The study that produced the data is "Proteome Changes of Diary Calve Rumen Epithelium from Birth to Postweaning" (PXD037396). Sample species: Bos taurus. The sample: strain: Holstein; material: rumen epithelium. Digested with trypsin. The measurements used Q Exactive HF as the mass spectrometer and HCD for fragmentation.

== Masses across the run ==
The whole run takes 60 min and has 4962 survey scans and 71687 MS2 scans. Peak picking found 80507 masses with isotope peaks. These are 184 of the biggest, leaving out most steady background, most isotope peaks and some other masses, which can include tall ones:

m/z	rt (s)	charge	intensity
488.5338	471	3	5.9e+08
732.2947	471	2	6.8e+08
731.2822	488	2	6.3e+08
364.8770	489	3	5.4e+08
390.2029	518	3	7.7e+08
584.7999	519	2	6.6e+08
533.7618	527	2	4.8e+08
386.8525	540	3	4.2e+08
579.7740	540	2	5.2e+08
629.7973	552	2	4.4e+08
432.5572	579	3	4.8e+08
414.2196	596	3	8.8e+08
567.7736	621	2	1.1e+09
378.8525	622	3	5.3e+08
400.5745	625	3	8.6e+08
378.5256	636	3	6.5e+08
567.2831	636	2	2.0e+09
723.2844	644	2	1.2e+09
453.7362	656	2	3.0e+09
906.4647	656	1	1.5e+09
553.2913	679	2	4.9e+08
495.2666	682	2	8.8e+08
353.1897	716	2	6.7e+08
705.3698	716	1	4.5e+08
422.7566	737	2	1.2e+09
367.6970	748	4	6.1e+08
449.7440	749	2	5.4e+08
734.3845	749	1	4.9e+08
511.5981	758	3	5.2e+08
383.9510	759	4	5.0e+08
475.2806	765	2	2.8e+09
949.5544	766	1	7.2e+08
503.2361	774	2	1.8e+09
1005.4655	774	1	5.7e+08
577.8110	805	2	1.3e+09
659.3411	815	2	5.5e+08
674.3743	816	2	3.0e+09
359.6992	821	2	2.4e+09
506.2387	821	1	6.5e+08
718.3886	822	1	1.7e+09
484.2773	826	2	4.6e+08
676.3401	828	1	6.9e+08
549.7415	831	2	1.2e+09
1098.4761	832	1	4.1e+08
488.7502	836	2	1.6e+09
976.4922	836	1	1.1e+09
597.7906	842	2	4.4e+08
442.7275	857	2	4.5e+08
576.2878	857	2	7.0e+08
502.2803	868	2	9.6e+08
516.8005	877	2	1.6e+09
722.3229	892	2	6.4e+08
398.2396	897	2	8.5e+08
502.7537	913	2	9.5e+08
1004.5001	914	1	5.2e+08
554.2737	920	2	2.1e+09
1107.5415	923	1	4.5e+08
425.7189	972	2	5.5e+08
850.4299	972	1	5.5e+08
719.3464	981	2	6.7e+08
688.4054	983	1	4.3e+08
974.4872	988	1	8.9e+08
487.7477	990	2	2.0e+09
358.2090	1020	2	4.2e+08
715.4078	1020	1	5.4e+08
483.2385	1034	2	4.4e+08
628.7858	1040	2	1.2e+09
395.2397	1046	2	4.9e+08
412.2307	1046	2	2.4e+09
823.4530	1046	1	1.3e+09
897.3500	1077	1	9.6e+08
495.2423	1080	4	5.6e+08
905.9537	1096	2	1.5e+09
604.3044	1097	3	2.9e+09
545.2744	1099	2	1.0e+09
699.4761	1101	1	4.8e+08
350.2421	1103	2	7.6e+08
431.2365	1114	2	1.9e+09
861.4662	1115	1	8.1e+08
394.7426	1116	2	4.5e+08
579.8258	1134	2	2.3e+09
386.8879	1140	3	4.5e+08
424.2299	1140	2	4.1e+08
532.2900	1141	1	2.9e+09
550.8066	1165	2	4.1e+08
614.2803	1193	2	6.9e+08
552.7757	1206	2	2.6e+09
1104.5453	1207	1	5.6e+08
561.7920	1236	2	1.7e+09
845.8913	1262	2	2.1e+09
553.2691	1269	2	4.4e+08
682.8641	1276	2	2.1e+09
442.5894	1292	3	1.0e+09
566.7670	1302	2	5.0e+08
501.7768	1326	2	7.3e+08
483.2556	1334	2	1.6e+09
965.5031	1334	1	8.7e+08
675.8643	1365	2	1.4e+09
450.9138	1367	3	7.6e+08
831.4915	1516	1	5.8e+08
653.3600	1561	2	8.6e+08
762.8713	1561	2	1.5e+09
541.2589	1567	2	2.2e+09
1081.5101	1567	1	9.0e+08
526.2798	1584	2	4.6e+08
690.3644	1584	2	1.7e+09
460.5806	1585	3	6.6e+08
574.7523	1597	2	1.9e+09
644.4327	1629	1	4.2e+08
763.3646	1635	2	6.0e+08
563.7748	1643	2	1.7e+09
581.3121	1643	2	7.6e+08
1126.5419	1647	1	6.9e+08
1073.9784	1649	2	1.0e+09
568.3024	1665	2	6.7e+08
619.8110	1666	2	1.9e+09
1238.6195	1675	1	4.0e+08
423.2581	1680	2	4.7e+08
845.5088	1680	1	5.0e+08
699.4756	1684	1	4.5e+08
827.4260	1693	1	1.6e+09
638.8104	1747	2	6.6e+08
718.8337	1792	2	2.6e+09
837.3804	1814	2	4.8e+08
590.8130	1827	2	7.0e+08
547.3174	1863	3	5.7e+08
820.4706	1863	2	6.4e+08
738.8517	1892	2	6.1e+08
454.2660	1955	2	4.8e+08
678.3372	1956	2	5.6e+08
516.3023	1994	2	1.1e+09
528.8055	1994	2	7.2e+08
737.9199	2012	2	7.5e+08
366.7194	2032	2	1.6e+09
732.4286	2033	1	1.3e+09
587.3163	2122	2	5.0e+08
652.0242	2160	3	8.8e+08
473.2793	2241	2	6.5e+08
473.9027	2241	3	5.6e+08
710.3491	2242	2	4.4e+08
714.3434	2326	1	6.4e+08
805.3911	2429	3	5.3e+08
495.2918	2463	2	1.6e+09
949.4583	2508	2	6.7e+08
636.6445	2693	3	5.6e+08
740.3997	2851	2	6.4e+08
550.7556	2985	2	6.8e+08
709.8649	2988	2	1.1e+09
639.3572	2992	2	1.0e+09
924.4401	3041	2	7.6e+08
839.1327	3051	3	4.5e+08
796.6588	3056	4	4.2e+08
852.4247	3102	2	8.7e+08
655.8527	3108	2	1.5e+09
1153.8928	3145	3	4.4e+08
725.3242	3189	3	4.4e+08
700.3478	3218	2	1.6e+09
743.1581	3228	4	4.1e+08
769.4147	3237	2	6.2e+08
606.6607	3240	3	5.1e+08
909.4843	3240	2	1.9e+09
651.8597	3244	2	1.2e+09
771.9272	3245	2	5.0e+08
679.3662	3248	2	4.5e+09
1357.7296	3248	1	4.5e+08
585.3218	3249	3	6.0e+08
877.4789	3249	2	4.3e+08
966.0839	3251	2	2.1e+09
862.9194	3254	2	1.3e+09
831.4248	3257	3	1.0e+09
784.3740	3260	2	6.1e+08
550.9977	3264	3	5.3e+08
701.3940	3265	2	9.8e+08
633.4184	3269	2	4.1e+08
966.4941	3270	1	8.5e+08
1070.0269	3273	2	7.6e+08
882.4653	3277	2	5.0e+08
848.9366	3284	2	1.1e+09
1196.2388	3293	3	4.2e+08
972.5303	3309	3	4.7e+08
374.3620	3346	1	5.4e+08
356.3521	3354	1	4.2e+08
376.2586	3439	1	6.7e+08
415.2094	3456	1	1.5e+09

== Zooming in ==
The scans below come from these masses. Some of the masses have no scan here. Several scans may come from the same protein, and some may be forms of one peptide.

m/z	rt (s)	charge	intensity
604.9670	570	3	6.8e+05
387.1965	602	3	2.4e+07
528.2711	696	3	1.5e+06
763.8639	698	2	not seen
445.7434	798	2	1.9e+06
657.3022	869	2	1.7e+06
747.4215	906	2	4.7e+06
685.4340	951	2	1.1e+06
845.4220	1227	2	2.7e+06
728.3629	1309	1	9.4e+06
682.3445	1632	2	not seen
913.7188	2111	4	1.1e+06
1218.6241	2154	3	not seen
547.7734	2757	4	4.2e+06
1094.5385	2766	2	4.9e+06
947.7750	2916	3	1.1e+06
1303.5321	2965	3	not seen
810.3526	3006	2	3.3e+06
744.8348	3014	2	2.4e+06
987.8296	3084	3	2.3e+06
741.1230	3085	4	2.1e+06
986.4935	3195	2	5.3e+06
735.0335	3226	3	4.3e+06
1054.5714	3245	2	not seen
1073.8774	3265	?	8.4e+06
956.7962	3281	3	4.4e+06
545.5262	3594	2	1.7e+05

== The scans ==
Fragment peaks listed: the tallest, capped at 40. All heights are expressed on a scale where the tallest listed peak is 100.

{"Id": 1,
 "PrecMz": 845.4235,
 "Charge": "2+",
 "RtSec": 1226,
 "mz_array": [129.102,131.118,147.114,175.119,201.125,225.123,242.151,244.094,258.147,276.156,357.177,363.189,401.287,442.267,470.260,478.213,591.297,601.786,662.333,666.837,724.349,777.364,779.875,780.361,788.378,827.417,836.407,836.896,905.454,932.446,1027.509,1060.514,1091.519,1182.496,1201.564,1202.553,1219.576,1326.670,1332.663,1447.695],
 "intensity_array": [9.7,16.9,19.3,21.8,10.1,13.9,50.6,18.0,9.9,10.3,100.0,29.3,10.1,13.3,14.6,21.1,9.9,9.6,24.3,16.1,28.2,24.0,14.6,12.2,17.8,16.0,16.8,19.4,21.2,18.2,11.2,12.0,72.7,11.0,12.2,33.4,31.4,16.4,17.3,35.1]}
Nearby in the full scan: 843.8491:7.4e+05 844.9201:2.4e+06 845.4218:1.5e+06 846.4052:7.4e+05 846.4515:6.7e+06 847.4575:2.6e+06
Peak annotations: 129.102: y1-H2O, 147.114: y1, 225.123: b2-NH3, 242.151: b2, 244.094: int QD, 258.147: y2-H2O, 276.156: y2, 357.177: b3, 363.189: y3, 442.267: a4, 470.260: b4, 478.213: y4, 591.297: y5, 601.786: y11-NH3^2, 662.333: y6, 666.837: y12^2, 724.349: y13^2, 777.364: y7, 779.875: y14-NH3^2, 788.378: y14^2, 836.407: p-NH3^2, 905.454: y8, 1027.509: b9, 1091.519: y10, 1201.564: y11-H2O, 1202.553: y11-NH3, 1219.576: y11, 1326.670: b12, 1332.663: y12, 1447.695: y13
Sequence: LQDIQGEKDALDSEK with an M+1 precursor
Confidence: 99%
Next best: n/a

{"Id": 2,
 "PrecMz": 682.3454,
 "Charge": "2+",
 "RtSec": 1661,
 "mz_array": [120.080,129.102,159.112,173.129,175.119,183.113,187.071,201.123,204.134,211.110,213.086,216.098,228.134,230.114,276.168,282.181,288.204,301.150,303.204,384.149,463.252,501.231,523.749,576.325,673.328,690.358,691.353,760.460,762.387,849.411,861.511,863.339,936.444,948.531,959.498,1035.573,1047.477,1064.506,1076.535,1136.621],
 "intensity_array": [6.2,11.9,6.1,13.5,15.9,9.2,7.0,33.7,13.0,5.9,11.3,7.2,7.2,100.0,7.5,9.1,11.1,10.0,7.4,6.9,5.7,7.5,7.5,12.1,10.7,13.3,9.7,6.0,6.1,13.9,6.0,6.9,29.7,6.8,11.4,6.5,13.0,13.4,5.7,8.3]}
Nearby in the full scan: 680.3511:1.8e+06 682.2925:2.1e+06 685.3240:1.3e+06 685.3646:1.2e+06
Peak annotations: 129.102: y1-H2O, 173.129: a2, 183.113: b2-H2O, 187.071: int AD, 201.123: b2, 204.134: y2, 216.098: int QS, 228.134: int VQ, 282.181: b3-H2O, 303.204: y3, 523.749: y10-H2O^2, 576.325: y5, 673.328: y6-H2O, 691.353: y6, 762.387: y7, 849.411: y8, 936.444: y9, 1047.477: y10-NH3, 1064.506: y10
Sequence: LSVQSSADC[Carbamidomethyl]IVGK
Confidence: 99%
Next best: n/a
Probable second peptide in the scan: EVTSSTALIQTSK (2+, m/z 682.87): 463.252: y4, 760.460: y7, 861.511: y8, 948.531: y9, 1035.573: y10, 1136.621: y11

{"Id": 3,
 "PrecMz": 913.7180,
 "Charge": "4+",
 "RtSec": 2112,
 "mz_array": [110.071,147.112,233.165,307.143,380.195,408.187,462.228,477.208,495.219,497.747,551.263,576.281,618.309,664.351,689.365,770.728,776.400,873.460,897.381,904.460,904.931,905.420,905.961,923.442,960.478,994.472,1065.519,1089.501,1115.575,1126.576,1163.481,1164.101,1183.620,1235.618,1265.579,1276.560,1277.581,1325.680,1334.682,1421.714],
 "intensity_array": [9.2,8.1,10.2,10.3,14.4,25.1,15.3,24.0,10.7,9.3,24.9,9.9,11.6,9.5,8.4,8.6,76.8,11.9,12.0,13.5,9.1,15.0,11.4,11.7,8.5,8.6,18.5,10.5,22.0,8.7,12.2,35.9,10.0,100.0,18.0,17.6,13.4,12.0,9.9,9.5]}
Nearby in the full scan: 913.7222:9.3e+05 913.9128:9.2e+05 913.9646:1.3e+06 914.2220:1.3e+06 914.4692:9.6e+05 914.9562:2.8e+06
Peak annotations: 110.071: immonium H, 147.112: y1, 233.165: a2, 689.365: y6, 776.400: y24^3, 873.460: y17^2, 1115.575: y23^2, 1126.576: y10, 1164.101: y24^2, 1183.620: b12, 1325.680: b14
Sequence: IFPPESSTPVGAAAPPSAASAPAAVHSGPPDKPLSNMK
Confidence: 60%
Next best: n/a
Probable second peptide in the scan: YNFHGTAEQDLPFC[Carbamidomethyl]K (2+, m/z 913.92): 307.143: y2, 551.263: y4, 664.351: y5, 1163.481: b10, 1276.560: b11

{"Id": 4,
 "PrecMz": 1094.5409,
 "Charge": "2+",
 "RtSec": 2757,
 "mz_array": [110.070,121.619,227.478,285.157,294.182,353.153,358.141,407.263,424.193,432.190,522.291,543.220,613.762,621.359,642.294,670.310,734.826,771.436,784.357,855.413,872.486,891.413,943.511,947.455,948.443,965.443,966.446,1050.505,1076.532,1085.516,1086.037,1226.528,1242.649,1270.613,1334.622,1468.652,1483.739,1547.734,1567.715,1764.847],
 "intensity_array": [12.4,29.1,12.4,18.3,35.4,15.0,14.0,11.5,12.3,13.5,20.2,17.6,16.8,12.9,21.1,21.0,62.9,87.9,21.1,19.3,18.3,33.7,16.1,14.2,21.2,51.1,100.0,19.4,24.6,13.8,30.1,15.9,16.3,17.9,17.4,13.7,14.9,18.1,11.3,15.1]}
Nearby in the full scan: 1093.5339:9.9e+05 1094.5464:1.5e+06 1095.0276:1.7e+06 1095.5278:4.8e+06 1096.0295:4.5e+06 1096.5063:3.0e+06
Peak annotations: 110.070: immonium H, 294.182: y2, 353.153: b3, 407.263: y3, 424.193: b4, 522.291: y4, 613.762: b11^2, 621.359: y5, 670.310: b12^2, 734.826: b13^2, 784.357: b14^2, 891.413: b16^2, 948.443: b9, 1085.516: p-H2O^2, 1086.037: p-NH3^2, 1226.528: b11, 1468.652: b13, 1567.715: b14, 1764.847: y15
Sequence: NTHATTHNAYDLEVVDIFK
Confidence: 99%
Next best: n/a

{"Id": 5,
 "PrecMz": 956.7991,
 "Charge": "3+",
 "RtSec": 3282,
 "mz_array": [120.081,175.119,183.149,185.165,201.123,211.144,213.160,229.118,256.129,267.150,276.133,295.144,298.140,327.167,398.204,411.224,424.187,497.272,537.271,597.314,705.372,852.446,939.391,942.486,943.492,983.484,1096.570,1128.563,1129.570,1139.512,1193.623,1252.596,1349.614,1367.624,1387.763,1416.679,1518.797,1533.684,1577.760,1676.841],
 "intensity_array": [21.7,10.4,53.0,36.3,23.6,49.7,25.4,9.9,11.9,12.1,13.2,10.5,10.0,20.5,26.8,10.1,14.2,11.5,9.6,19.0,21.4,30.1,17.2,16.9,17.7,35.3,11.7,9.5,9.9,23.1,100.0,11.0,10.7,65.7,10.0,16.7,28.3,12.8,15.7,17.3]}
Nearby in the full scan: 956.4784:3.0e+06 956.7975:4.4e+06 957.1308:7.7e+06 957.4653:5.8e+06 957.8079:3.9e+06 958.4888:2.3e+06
Peak annotations: 120.081: immonium F, 185.165: a2, 213.160: b2, 1533.684: y12
Sequence: VIFFELILDNMGEQEQEQEDWKK
Confidence: 60%
Next best: n/a

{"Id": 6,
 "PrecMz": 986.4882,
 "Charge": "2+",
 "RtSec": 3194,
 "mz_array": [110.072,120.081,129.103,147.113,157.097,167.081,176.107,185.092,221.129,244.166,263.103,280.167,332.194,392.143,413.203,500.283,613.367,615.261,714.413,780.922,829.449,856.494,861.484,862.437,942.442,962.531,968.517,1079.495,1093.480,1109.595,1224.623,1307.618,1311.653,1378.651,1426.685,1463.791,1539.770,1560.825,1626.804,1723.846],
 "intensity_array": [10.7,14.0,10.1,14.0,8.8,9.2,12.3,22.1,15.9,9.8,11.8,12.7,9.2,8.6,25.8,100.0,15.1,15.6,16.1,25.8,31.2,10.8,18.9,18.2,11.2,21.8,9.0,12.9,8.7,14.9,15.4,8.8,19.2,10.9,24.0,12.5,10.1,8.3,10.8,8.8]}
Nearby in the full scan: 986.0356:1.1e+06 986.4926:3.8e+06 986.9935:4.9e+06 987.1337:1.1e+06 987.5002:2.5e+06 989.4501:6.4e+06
Peak annotations: 120.081: immonium F, 129.103: y1-H2O, 147.113: y1, 157.097: int PS-CO, 167.081: int PS-H2O, 185.092: int PS, 221.129: a2, 263.103: int DF, 332.194: y3, 413.203: int PSLD, 500.283: y5, 613.367: y6, 615.261: int PSLDSD, 714.413: y7, 861.484: y8, 862.437: y16^2, 962.531: y9, 1093.480: b10-H2O, 1109.595: y10, 1224.623: y11, 1311.653: y12, 1426.685: y13, 1539.770: y14, 1626.804: y15, 1723.846: y16
Sequence: FTPSLDSDFTFTLPAGQK
Confidence: 99%
Next best: n/a

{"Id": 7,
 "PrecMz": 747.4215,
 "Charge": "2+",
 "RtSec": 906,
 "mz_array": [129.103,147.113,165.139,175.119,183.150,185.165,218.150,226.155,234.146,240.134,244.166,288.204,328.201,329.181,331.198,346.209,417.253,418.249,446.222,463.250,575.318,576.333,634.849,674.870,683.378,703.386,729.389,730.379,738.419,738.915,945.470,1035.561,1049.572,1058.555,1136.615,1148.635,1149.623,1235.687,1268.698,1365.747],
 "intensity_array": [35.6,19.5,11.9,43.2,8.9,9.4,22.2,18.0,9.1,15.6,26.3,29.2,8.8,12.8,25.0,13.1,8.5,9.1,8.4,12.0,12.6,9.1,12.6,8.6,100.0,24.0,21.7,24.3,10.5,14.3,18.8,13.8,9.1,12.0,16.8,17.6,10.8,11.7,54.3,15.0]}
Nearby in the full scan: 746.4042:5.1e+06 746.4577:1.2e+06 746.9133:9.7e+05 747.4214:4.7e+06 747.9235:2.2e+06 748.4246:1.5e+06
Peak annotations: 129.103: y1-H2O, 147.113: y1, 218.150: y2, 226.155: b2, 329.181: y3-NH3, 346.209: y3, 634.849: y12^2, 674.870: y13-NH3^2, 683.378: y13^2, 738.419: p-H2O^2, 738.915: p-NH3^2, 945.470: y9, 1049.572: b10, 1058.555: y10, 1148.635: b11, 1268.698: y12, 1365.747: y13
Sequence: KPPLLNNANSVQAK
Confidence: 99%
Next best: n/a

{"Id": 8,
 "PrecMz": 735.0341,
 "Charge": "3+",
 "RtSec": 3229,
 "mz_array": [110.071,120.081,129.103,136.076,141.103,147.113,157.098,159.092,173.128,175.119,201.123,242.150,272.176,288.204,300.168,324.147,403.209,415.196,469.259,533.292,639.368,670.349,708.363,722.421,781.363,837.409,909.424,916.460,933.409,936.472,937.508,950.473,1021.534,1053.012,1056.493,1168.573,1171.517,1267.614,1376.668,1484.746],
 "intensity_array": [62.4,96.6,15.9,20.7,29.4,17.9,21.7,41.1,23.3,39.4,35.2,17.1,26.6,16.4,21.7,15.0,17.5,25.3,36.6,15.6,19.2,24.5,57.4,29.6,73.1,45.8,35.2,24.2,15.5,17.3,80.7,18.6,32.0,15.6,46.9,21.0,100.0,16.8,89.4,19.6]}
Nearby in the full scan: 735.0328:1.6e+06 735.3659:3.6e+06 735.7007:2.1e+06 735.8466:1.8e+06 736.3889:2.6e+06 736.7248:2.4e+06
Peak annotations: 110.071: immonium H, 120.081: immonium F, 129.103: a2, 157.098: b2, 159.092: immonium W, 175.119: y1, 288.204: y2, 708.363: y6, 837.409: y7, 936.472: y8, 950.473: y16^2, 1267.614: b11, 1376.668: y12
Sequence: VGFSIWHPDVEVEGFSELR
Confidence: 90%
Next best: n/a
Probable second peptide in the scan: LWDFQGFEC[Carbamidomethyl]IR (2+, m/z 735.85): 415.196: b3, 781.363: y6, 909.424: y7, 1056.493: y8, 1171.517: y9

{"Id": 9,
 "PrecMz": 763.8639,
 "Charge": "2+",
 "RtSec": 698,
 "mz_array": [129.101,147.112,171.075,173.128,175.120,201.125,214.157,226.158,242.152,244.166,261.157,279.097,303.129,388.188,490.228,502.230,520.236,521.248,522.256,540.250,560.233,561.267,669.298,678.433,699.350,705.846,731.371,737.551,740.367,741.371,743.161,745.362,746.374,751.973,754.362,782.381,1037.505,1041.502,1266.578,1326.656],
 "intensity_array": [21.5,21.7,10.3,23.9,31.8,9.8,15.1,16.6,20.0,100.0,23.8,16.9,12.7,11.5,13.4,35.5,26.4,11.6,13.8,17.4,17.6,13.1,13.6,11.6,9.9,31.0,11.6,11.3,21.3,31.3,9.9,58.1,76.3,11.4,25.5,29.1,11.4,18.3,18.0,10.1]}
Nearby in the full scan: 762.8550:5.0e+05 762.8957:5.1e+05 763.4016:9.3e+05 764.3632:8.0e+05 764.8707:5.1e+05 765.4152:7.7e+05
Peak annotations: 129.101: y1-H2O, 147.112: y1, 261.157: y3, 490.228: y6, 540.250: b5, 561.267: y7, 669.298: b6, 782.381: b7, 1037.505: b10, 1266.578: b13
Sequence: GRNPDELPSAGGDGGK
Confidence: 90%
Next best: n/a

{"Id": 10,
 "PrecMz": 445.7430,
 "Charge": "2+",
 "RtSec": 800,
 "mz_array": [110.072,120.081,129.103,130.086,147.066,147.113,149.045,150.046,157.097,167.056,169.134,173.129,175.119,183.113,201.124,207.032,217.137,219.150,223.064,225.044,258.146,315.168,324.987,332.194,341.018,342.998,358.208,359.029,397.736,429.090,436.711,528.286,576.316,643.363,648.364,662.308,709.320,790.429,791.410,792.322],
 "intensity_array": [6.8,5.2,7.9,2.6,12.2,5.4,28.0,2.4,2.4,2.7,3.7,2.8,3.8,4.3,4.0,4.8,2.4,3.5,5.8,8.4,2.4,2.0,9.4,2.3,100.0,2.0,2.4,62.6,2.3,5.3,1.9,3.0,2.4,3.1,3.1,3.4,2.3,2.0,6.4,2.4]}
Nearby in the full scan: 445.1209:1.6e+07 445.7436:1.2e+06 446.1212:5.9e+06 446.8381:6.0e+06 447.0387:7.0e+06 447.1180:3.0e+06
Peak annotations: 129.103: a2, 130.086: y1-NH3, 147.113: y1, 157.097: b2, 201.124: y2-NH3, 315.168: b4, 332.194: y3, 576.316: y5, 791.410: y8
Sequence: VGSAMINAK
Confidence: 90%
Next best: n/a

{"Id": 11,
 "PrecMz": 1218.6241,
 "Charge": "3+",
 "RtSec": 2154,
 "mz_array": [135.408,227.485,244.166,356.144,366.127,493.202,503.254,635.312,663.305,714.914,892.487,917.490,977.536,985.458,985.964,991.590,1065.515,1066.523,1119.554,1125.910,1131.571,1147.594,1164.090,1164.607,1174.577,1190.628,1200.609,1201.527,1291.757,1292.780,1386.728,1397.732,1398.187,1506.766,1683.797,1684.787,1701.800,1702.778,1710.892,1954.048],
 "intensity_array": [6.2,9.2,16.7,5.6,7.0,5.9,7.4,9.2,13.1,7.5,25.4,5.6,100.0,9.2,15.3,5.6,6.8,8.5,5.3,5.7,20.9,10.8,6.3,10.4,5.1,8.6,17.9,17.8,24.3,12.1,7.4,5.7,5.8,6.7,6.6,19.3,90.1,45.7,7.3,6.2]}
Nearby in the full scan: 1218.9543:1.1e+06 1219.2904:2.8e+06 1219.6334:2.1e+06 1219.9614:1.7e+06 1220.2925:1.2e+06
Peak annotations: 1164.090: y24^2, 1190.628: y25-H2O^2, 1506.766: y14
Sequence: IFPPESSTPVGAAAPPSAASAPAAVHSGPPDKPLSNMK with an M+2 precursor
Confidence: 45%
Next best: n/a

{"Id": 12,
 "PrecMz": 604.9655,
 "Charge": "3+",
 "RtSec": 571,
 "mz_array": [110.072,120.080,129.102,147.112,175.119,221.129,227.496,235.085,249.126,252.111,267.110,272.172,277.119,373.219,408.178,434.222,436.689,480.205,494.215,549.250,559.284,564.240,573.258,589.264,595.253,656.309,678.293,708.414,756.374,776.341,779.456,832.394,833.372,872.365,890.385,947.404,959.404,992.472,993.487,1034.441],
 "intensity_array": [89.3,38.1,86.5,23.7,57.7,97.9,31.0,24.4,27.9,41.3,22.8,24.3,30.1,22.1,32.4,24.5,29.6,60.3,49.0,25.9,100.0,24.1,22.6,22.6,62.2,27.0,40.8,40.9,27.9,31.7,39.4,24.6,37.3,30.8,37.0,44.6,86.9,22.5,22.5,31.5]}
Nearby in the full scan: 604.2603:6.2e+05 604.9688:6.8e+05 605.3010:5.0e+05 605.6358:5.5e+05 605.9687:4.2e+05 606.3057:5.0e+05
Peak annotations: 175.119: y1, 272.172: y2, 373.219: y3, 408.178: y8-H2O^2, 436.689: y9-H2O^2, 559.284: y5, 656.309: b15^2, 708.414: b7, 776.341: y7, 779.456: b8, 833.372: y8, 872.365: y9-H2O, 890.385: y9, 947.404: y10, 1034.441: y11
Sequence: VQRPVGAASGGGGC[Carbamidomethyl]GETPR
Confidence: 99%
Next best: n/a
Probable second peptide in the scan: TFSGHEDC[Carbamidomethyl]VR (2+, m/z 604.26): 249.126: b2, 434.222: y3, 549.250: y4, 678.293: y5, 959.404: y8

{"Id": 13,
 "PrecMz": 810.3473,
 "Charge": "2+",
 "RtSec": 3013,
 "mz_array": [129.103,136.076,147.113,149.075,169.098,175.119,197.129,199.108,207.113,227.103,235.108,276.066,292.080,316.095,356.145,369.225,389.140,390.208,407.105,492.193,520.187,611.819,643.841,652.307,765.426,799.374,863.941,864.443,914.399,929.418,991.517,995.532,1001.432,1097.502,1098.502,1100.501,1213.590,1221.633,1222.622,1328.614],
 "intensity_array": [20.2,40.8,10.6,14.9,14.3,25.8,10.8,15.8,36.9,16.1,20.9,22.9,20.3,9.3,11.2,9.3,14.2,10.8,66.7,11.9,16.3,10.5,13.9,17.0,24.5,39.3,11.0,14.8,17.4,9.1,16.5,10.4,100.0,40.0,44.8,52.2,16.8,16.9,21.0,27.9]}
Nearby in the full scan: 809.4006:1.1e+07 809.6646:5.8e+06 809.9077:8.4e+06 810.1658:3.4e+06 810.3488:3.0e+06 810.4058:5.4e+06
Peak annotations: 175.119: y1, 207.113: int FS-CO, 235.108: int FS, 276.066: int C[Carbamidomethyl]D, 292.080: b2, 407.105: b3, 492.193: a4, 520.187: b4, 652.307: y6, 799.374: y7, 914.399: y8, 1001.432: y9, 1100.501: y10, 1213.590: y11, 1328.614: y12
Sequence: MC[Carbamidomethyl]DLVSDFGGFSER
Confidence: 99%
Next best: n/a

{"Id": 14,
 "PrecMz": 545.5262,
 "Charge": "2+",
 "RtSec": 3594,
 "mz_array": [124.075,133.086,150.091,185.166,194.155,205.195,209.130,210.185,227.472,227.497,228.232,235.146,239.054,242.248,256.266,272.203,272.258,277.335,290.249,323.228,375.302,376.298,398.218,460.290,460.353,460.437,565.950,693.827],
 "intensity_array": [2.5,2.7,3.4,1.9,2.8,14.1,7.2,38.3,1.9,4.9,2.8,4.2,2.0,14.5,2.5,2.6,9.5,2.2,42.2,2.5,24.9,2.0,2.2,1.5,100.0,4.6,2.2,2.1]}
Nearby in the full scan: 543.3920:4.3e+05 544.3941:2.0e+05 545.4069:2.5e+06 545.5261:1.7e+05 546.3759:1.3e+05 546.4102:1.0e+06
Peak annotations: none made
Sequence: no reliable match

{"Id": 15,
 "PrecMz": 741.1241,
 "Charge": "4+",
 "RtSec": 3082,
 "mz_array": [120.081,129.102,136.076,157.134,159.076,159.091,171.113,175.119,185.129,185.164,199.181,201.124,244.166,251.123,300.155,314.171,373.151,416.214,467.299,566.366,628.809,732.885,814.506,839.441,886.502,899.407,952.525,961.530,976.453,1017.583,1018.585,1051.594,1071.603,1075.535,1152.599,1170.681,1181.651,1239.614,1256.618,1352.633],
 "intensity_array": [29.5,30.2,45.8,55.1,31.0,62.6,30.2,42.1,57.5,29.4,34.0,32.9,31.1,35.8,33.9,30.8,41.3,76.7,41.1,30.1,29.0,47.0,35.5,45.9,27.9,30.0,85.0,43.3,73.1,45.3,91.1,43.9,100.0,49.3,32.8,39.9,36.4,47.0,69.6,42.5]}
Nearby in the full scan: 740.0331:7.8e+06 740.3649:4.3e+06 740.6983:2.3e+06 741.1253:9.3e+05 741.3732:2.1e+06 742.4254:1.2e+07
Peak annotations: 129.102: y1-H2O, 136.076: immonium Y, 159.076: a2, 159.091: immonium W, 373.151: b3, 416.214: y4, 839.441: b8, 899.407: y16^2, 952.525: b9, 976.453: y9, 1051.594: b10, 1075.535: y10, 1352.633: y12
Sequence: GEWIKPGAIVIDC[Carbamidomethyl]GINYVTDDTKPN[Deamidated]GK
Confidence: 85%
Next best: n/a

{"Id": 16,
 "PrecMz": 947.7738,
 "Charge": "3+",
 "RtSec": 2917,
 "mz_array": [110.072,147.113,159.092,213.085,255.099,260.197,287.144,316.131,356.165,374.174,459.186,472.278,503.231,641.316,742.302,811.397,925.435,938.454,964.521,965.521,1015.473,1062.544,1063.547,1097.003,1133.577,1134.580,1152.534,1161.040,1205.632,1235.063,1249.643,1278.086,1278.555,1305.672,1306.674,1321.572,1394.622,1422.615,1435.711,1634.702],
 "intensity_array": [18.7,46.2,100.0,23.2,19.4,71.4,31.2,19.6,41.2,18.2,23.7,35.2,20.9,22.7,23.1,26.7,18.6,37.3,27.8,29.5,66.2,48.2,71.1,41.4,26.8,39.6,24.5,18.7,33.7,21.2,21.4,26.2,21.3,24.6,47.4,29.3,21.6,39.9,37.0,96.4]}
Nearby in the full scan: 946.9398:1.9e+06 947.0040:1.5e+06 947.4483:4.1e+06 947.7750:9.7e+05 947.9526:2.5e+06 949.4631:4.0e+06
Peak annotations: 110.072: immonium H, 147.113: y1, 287.144: b2, 356.165: b3-H2O, 374.174: b3, 503.231: b4-H2O, 641.316: y5, 1015.473: y17^2, 1097.003: y18^2, 1161.040: y19^2, 1278.086: y21^2
Sequence: [Acetyl]-MLSFQYPDVYRDETAVQDYHGHK
Confidence: 90%
Next best: n/a

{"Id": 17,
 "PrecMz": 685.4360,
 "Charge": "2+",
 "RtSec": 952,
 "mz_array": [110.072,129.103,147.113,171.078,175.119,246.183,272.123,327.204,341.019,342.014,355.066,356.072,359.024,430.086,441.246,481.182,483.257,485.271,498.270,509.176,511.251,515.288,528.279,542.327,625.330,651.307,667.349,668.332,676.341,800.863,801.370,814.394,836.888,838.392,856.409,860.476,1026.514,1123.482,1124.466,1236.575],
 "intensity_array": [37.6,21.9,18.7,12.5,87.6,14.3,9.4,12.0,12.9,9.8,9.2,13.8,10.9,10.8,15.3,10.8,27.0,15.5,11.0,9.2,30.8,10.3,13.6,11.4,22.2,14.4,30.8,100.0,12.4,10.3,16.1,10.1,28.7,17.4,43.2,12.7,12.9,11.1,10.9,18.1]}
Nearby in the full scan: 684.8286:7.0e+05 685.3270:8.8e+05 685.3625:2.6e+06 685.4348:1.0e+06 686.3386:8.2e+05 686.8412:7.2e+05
Peak annotations: none made
Sequence: unknown

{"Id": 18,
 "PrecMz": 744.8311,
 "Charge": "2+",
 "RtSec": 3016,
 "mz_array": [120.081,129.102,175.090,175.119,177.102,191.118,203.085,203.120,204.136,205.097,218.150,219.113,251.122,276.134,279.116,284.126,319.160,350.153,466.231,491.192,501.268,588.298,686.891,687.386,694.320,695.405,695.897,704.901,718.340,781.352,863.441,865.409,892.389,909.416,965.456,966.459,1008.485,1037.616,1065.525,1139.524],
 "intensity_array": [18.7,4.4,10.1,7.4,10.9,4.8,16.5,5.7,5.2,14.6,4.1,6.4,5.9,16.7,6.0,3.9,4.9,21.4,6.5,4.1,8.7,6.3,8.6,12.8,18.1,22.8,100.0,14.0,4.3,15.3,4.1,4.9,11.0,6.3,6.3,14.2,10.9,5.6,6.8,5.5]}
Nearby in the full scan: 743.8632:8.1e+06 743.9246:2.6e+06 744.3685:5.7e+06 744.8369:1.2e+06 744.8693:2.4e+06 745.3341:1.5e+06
Peak annotations: 120.081: immonium F, 129.102: y1-H2O, 175.090: a2, 203.085: b2, 204.136: y2, 319.160: y3, 350.153: b3, 466.231: y4, 694.320: y6, 781.352: y7, 909.416: y8, 1008.485: y9, 1139.524: y10
Sequence: MAFMVQSPMFDGK
Confidence: 90%
Next best: n/a

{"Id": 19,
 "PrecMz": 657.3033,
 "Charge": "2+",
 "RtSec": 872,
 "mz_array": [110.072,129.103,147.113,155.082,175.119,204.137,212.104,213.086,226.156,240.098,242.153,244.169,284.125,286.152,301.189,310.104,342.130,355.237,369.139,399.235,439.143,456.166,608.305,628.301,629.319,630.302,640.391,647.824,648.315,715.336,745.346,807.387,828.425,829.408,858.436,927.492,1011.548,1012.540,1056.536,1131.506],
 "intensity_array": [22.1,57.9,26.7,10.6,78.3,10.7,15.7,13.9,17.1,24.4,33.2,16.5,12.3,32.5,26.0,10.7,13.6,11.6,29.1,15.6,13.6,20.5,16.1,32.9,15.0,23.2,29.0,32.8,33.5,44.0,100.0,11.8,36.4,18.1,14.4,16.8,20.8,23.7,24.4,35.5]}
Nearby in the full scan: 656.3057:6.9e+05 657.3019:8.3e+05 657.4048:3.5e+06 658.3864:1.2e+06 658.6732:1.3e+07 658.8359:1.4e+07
Peak annotations: 129.103: y1-H2O, 147.113: y1, 204.137: y2, 212.104: b2, 310.104: b3-NH3, 342.130: int PDE, 439.143: b4-NH3, 456.166: b4, 745.346: y9, 858.436: y10
Sequence: NPDELPSAGGDGGK
Confidence: 90%
Next best: n/a

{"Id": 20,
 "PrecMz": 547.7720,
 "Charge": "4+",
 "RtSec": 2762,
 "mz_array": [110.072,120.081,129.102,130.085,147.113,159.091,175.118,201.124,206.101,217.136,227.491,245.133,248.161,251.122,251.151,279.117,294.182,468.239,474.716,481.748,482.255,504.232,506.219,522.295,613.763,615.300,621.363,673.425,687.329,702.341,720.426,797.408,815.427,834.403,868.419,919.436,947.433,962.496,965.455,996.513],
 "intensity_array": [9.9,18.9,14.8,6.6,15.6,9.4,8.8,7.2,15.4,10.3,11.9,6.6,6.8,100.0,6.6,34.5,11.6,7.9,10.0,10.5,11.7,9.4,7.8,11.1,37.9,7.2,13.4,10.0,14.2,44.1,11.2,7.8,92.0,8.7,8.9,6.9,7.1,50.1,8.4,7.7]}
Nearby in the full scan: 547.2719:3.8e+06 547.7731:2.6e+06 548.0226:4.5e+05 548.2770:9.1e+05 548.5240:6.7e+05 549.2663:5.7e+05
The same neutral mass as scan 4, in a different charge state and at about the same time. Recurring here: that scan's b11^2, y2, y4 and y5.
Peak annotations: 110.072: immonium H, 120.081: immonium F, 129.102: y1-H2O, 130.085: y1-NH3, 147.113: y1, 294.182: y2, 474.716: b9^2, 522.295: y4, 613.763: b11^2, 621.363: y5, 720.426: y6
Sequence: NTHATTHNAYDLEVVDIFK
Confidence: 90%
Next best: n/a

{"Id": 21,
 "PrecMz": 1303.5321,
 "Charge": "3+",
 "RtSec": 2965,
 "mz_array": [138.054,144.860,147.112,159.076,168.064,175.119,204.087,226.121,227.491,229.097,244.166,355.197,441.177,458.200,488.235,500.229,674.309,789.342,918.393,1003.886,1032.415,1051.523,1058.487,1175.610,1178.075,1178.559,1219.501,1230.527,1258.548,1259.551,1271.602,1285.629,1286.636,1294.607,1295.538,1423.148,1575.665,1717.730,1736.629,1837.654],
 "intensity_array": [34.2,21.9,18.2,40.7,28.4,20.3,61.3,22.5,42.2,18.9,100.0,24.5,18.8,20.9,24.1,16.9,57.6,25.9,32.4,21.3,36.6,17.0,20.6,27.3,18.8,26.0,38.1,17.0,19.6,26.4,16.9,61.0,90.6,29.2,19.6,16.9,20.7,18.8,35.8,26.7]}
Peak annotations: 147.112: y1, 159.076: b2, 244.166: y2, 355.197: y3-H2O, 441.177: b5-NH3, 458.200: b5, 488.235: y4, 674.309: y5, 789.342: y6, 918.393: y7, 1219.501: y9, 1230.527: a12, 1258.548: b12, 1259.551: b12+i, 1717.730: b16, 1736.629: y14, 1837.654: y15
Sequence: SAANNWDSAFGHPQAYQGPATGDDDDWDEDWDEPK with an M+1 precursor
Confidence: 85%
Next best: n/a

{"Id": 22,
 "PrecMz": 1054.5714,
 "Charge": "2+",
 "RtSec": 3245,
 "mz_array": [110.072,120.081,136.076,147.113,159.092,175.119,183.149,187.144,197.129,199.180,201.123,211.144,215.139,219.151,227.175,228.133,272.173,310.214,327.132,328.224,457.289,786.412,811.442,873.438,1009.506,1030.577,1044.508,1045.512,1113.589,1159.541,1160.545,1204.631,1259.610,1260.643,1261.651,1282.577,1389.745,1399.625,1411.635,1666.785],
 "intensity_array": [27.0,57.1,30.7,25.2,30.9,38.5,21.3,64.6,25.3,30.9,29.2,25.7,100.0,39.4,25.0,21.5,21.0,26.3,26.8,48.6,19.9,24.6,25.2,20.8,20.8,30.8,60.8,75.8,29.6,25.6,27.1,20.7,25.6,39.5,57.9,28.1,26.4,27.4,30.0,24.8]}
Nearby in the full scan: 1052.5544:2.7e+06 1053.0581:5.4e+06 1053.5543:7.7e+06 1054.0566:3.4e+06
Peak annotations: 110.072: immonium H, 147.113: y1, 159.092: immonium W, 201.123: b2, 786.412: y7, 873.438: y8
Sequence: SLQELLSTHLLSPWGAEVK
Confidence: 60%
Next best: n/a

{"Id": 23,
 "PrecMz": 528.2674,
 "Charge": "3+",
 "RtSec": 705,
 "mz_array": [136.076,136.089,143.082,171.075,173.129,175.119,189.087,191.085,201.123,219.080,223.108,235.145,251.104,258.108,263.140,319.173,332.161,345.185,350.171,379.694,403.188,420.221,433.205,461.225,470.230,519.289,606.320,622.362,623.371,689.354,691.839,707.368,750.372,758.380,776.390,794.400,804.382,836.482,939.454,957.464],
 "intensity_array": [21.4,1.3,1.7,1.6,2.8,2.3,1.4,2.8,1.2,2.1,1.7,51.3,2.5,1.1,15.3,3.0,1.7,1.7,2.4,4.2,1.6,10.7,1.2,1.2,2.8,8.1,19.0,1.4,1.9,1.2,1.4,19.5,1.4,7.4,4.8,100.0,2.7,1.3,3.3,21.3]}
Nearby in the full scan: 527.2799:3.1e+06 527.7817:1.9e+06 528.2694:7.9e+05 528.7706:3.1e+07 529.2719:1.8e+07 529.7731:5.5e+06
Peak annotations: none made
Sequence: unknown

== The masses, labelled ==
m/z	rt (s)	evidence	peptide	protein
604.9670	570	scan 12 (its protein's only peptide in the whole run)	VQRPVGAASGGGGC[Carbamidomethyl]GETPR	TMEM245 (rests on one peptide)
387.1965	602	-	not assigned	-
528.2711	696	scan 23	not assigned	-
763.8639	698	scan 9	GRNPDELPSAGGDGGK	DIAPH1
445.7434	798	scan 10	VGSAMINAK	F13A1
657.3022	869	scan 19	NPDELPSAGGDGGK	DIAPH1
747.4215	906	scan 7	KPPLLNNANSVQAK	PARP1
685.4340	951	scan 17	not assigned	-
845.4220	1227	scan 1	LQDIQGEKDALDSEK with an M+1 precursor	DIAPH1
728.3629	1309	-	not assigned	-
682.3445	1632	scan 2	LSVQSSADC[Carbamidomethyl]IVGK	F13A1
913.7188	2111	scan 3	IFPPESSTPVGAAAPPSAASAPAAVHSGPPDKPLSNMK (uncertain)	PARP1, if the peptide is right
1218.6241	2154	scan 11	IFPPESSTPVGAAAPPSAASAPAAVHSGPPDKPLSNMK with an M+2 precursor (only a guess)	PARP1, if the peptide is right
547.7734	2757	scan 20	NTHATTHNAYDLEVVDIFK	PARP1
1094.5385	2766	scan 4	NTHATTHNAYDLEVVDIFK	PARP1
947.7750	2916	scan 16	[Acetyl]-MLSFQYPDVYRDETAVQDYHGHK	PREP
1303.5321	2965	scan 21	SAANNWDSAFGHPQAYQGPATGDDDDWDEDWDEPK with an M+1 precursor	SNX9
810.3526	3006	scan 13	MC[Carbamidomethyl]DLVSDFGGFSER	ADSS2
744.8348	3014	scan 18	MAFMVQSPMFDGK	a variant or close relative of PARP1
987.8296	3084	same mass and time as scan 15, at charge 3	GEWIKPGAIVIDC[Carbamidomethyl]GINYVTDDTKPN[Deamidated]GK	MTHFD1
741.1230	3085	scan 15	GEWIKPGAIVIDC[Carbamidomethyl]GINYVTDDTKPN[Deamidated]GK	MTHFD1
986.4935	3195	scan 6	FTPSLDSDFTFTLPAGQK	TMED5
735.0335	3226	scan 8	VGFSIWHPDVEVEGFSELR	PARP1
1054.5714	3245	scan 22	SLQELLSTHLLSPWGAEVK (uncertain)	PARP1, if the peptide is right
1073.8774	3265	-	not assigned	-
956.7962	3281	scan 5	VIFFELILDNMGEQEQEQEDWKK (uncertain)	TMED5, if the peptide is right
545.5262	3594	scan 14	not assigned	-

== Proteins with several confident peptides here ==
- Scans 1, 9 and 19: 3 peptides of Diaphanous related formin 1 (DIAPH1, A0ABI0NVG4). These scans cover residues 20-35 and 512-526 of its 837 residues.
- Scans 2 and 10: 2 peptides of Coagulation factor XIII A chain (F13A1, F1MW44). These scans cover residues 145-157 and 262-270 of its 732 residues.
- Scans 4, 7, 8, 18 and 20: 4 peptides of Poly [ADP-ribose] polymerase 1 (PARP1, P18493) or of its close relatives. Scans 3, 11 and 22 may belong here too.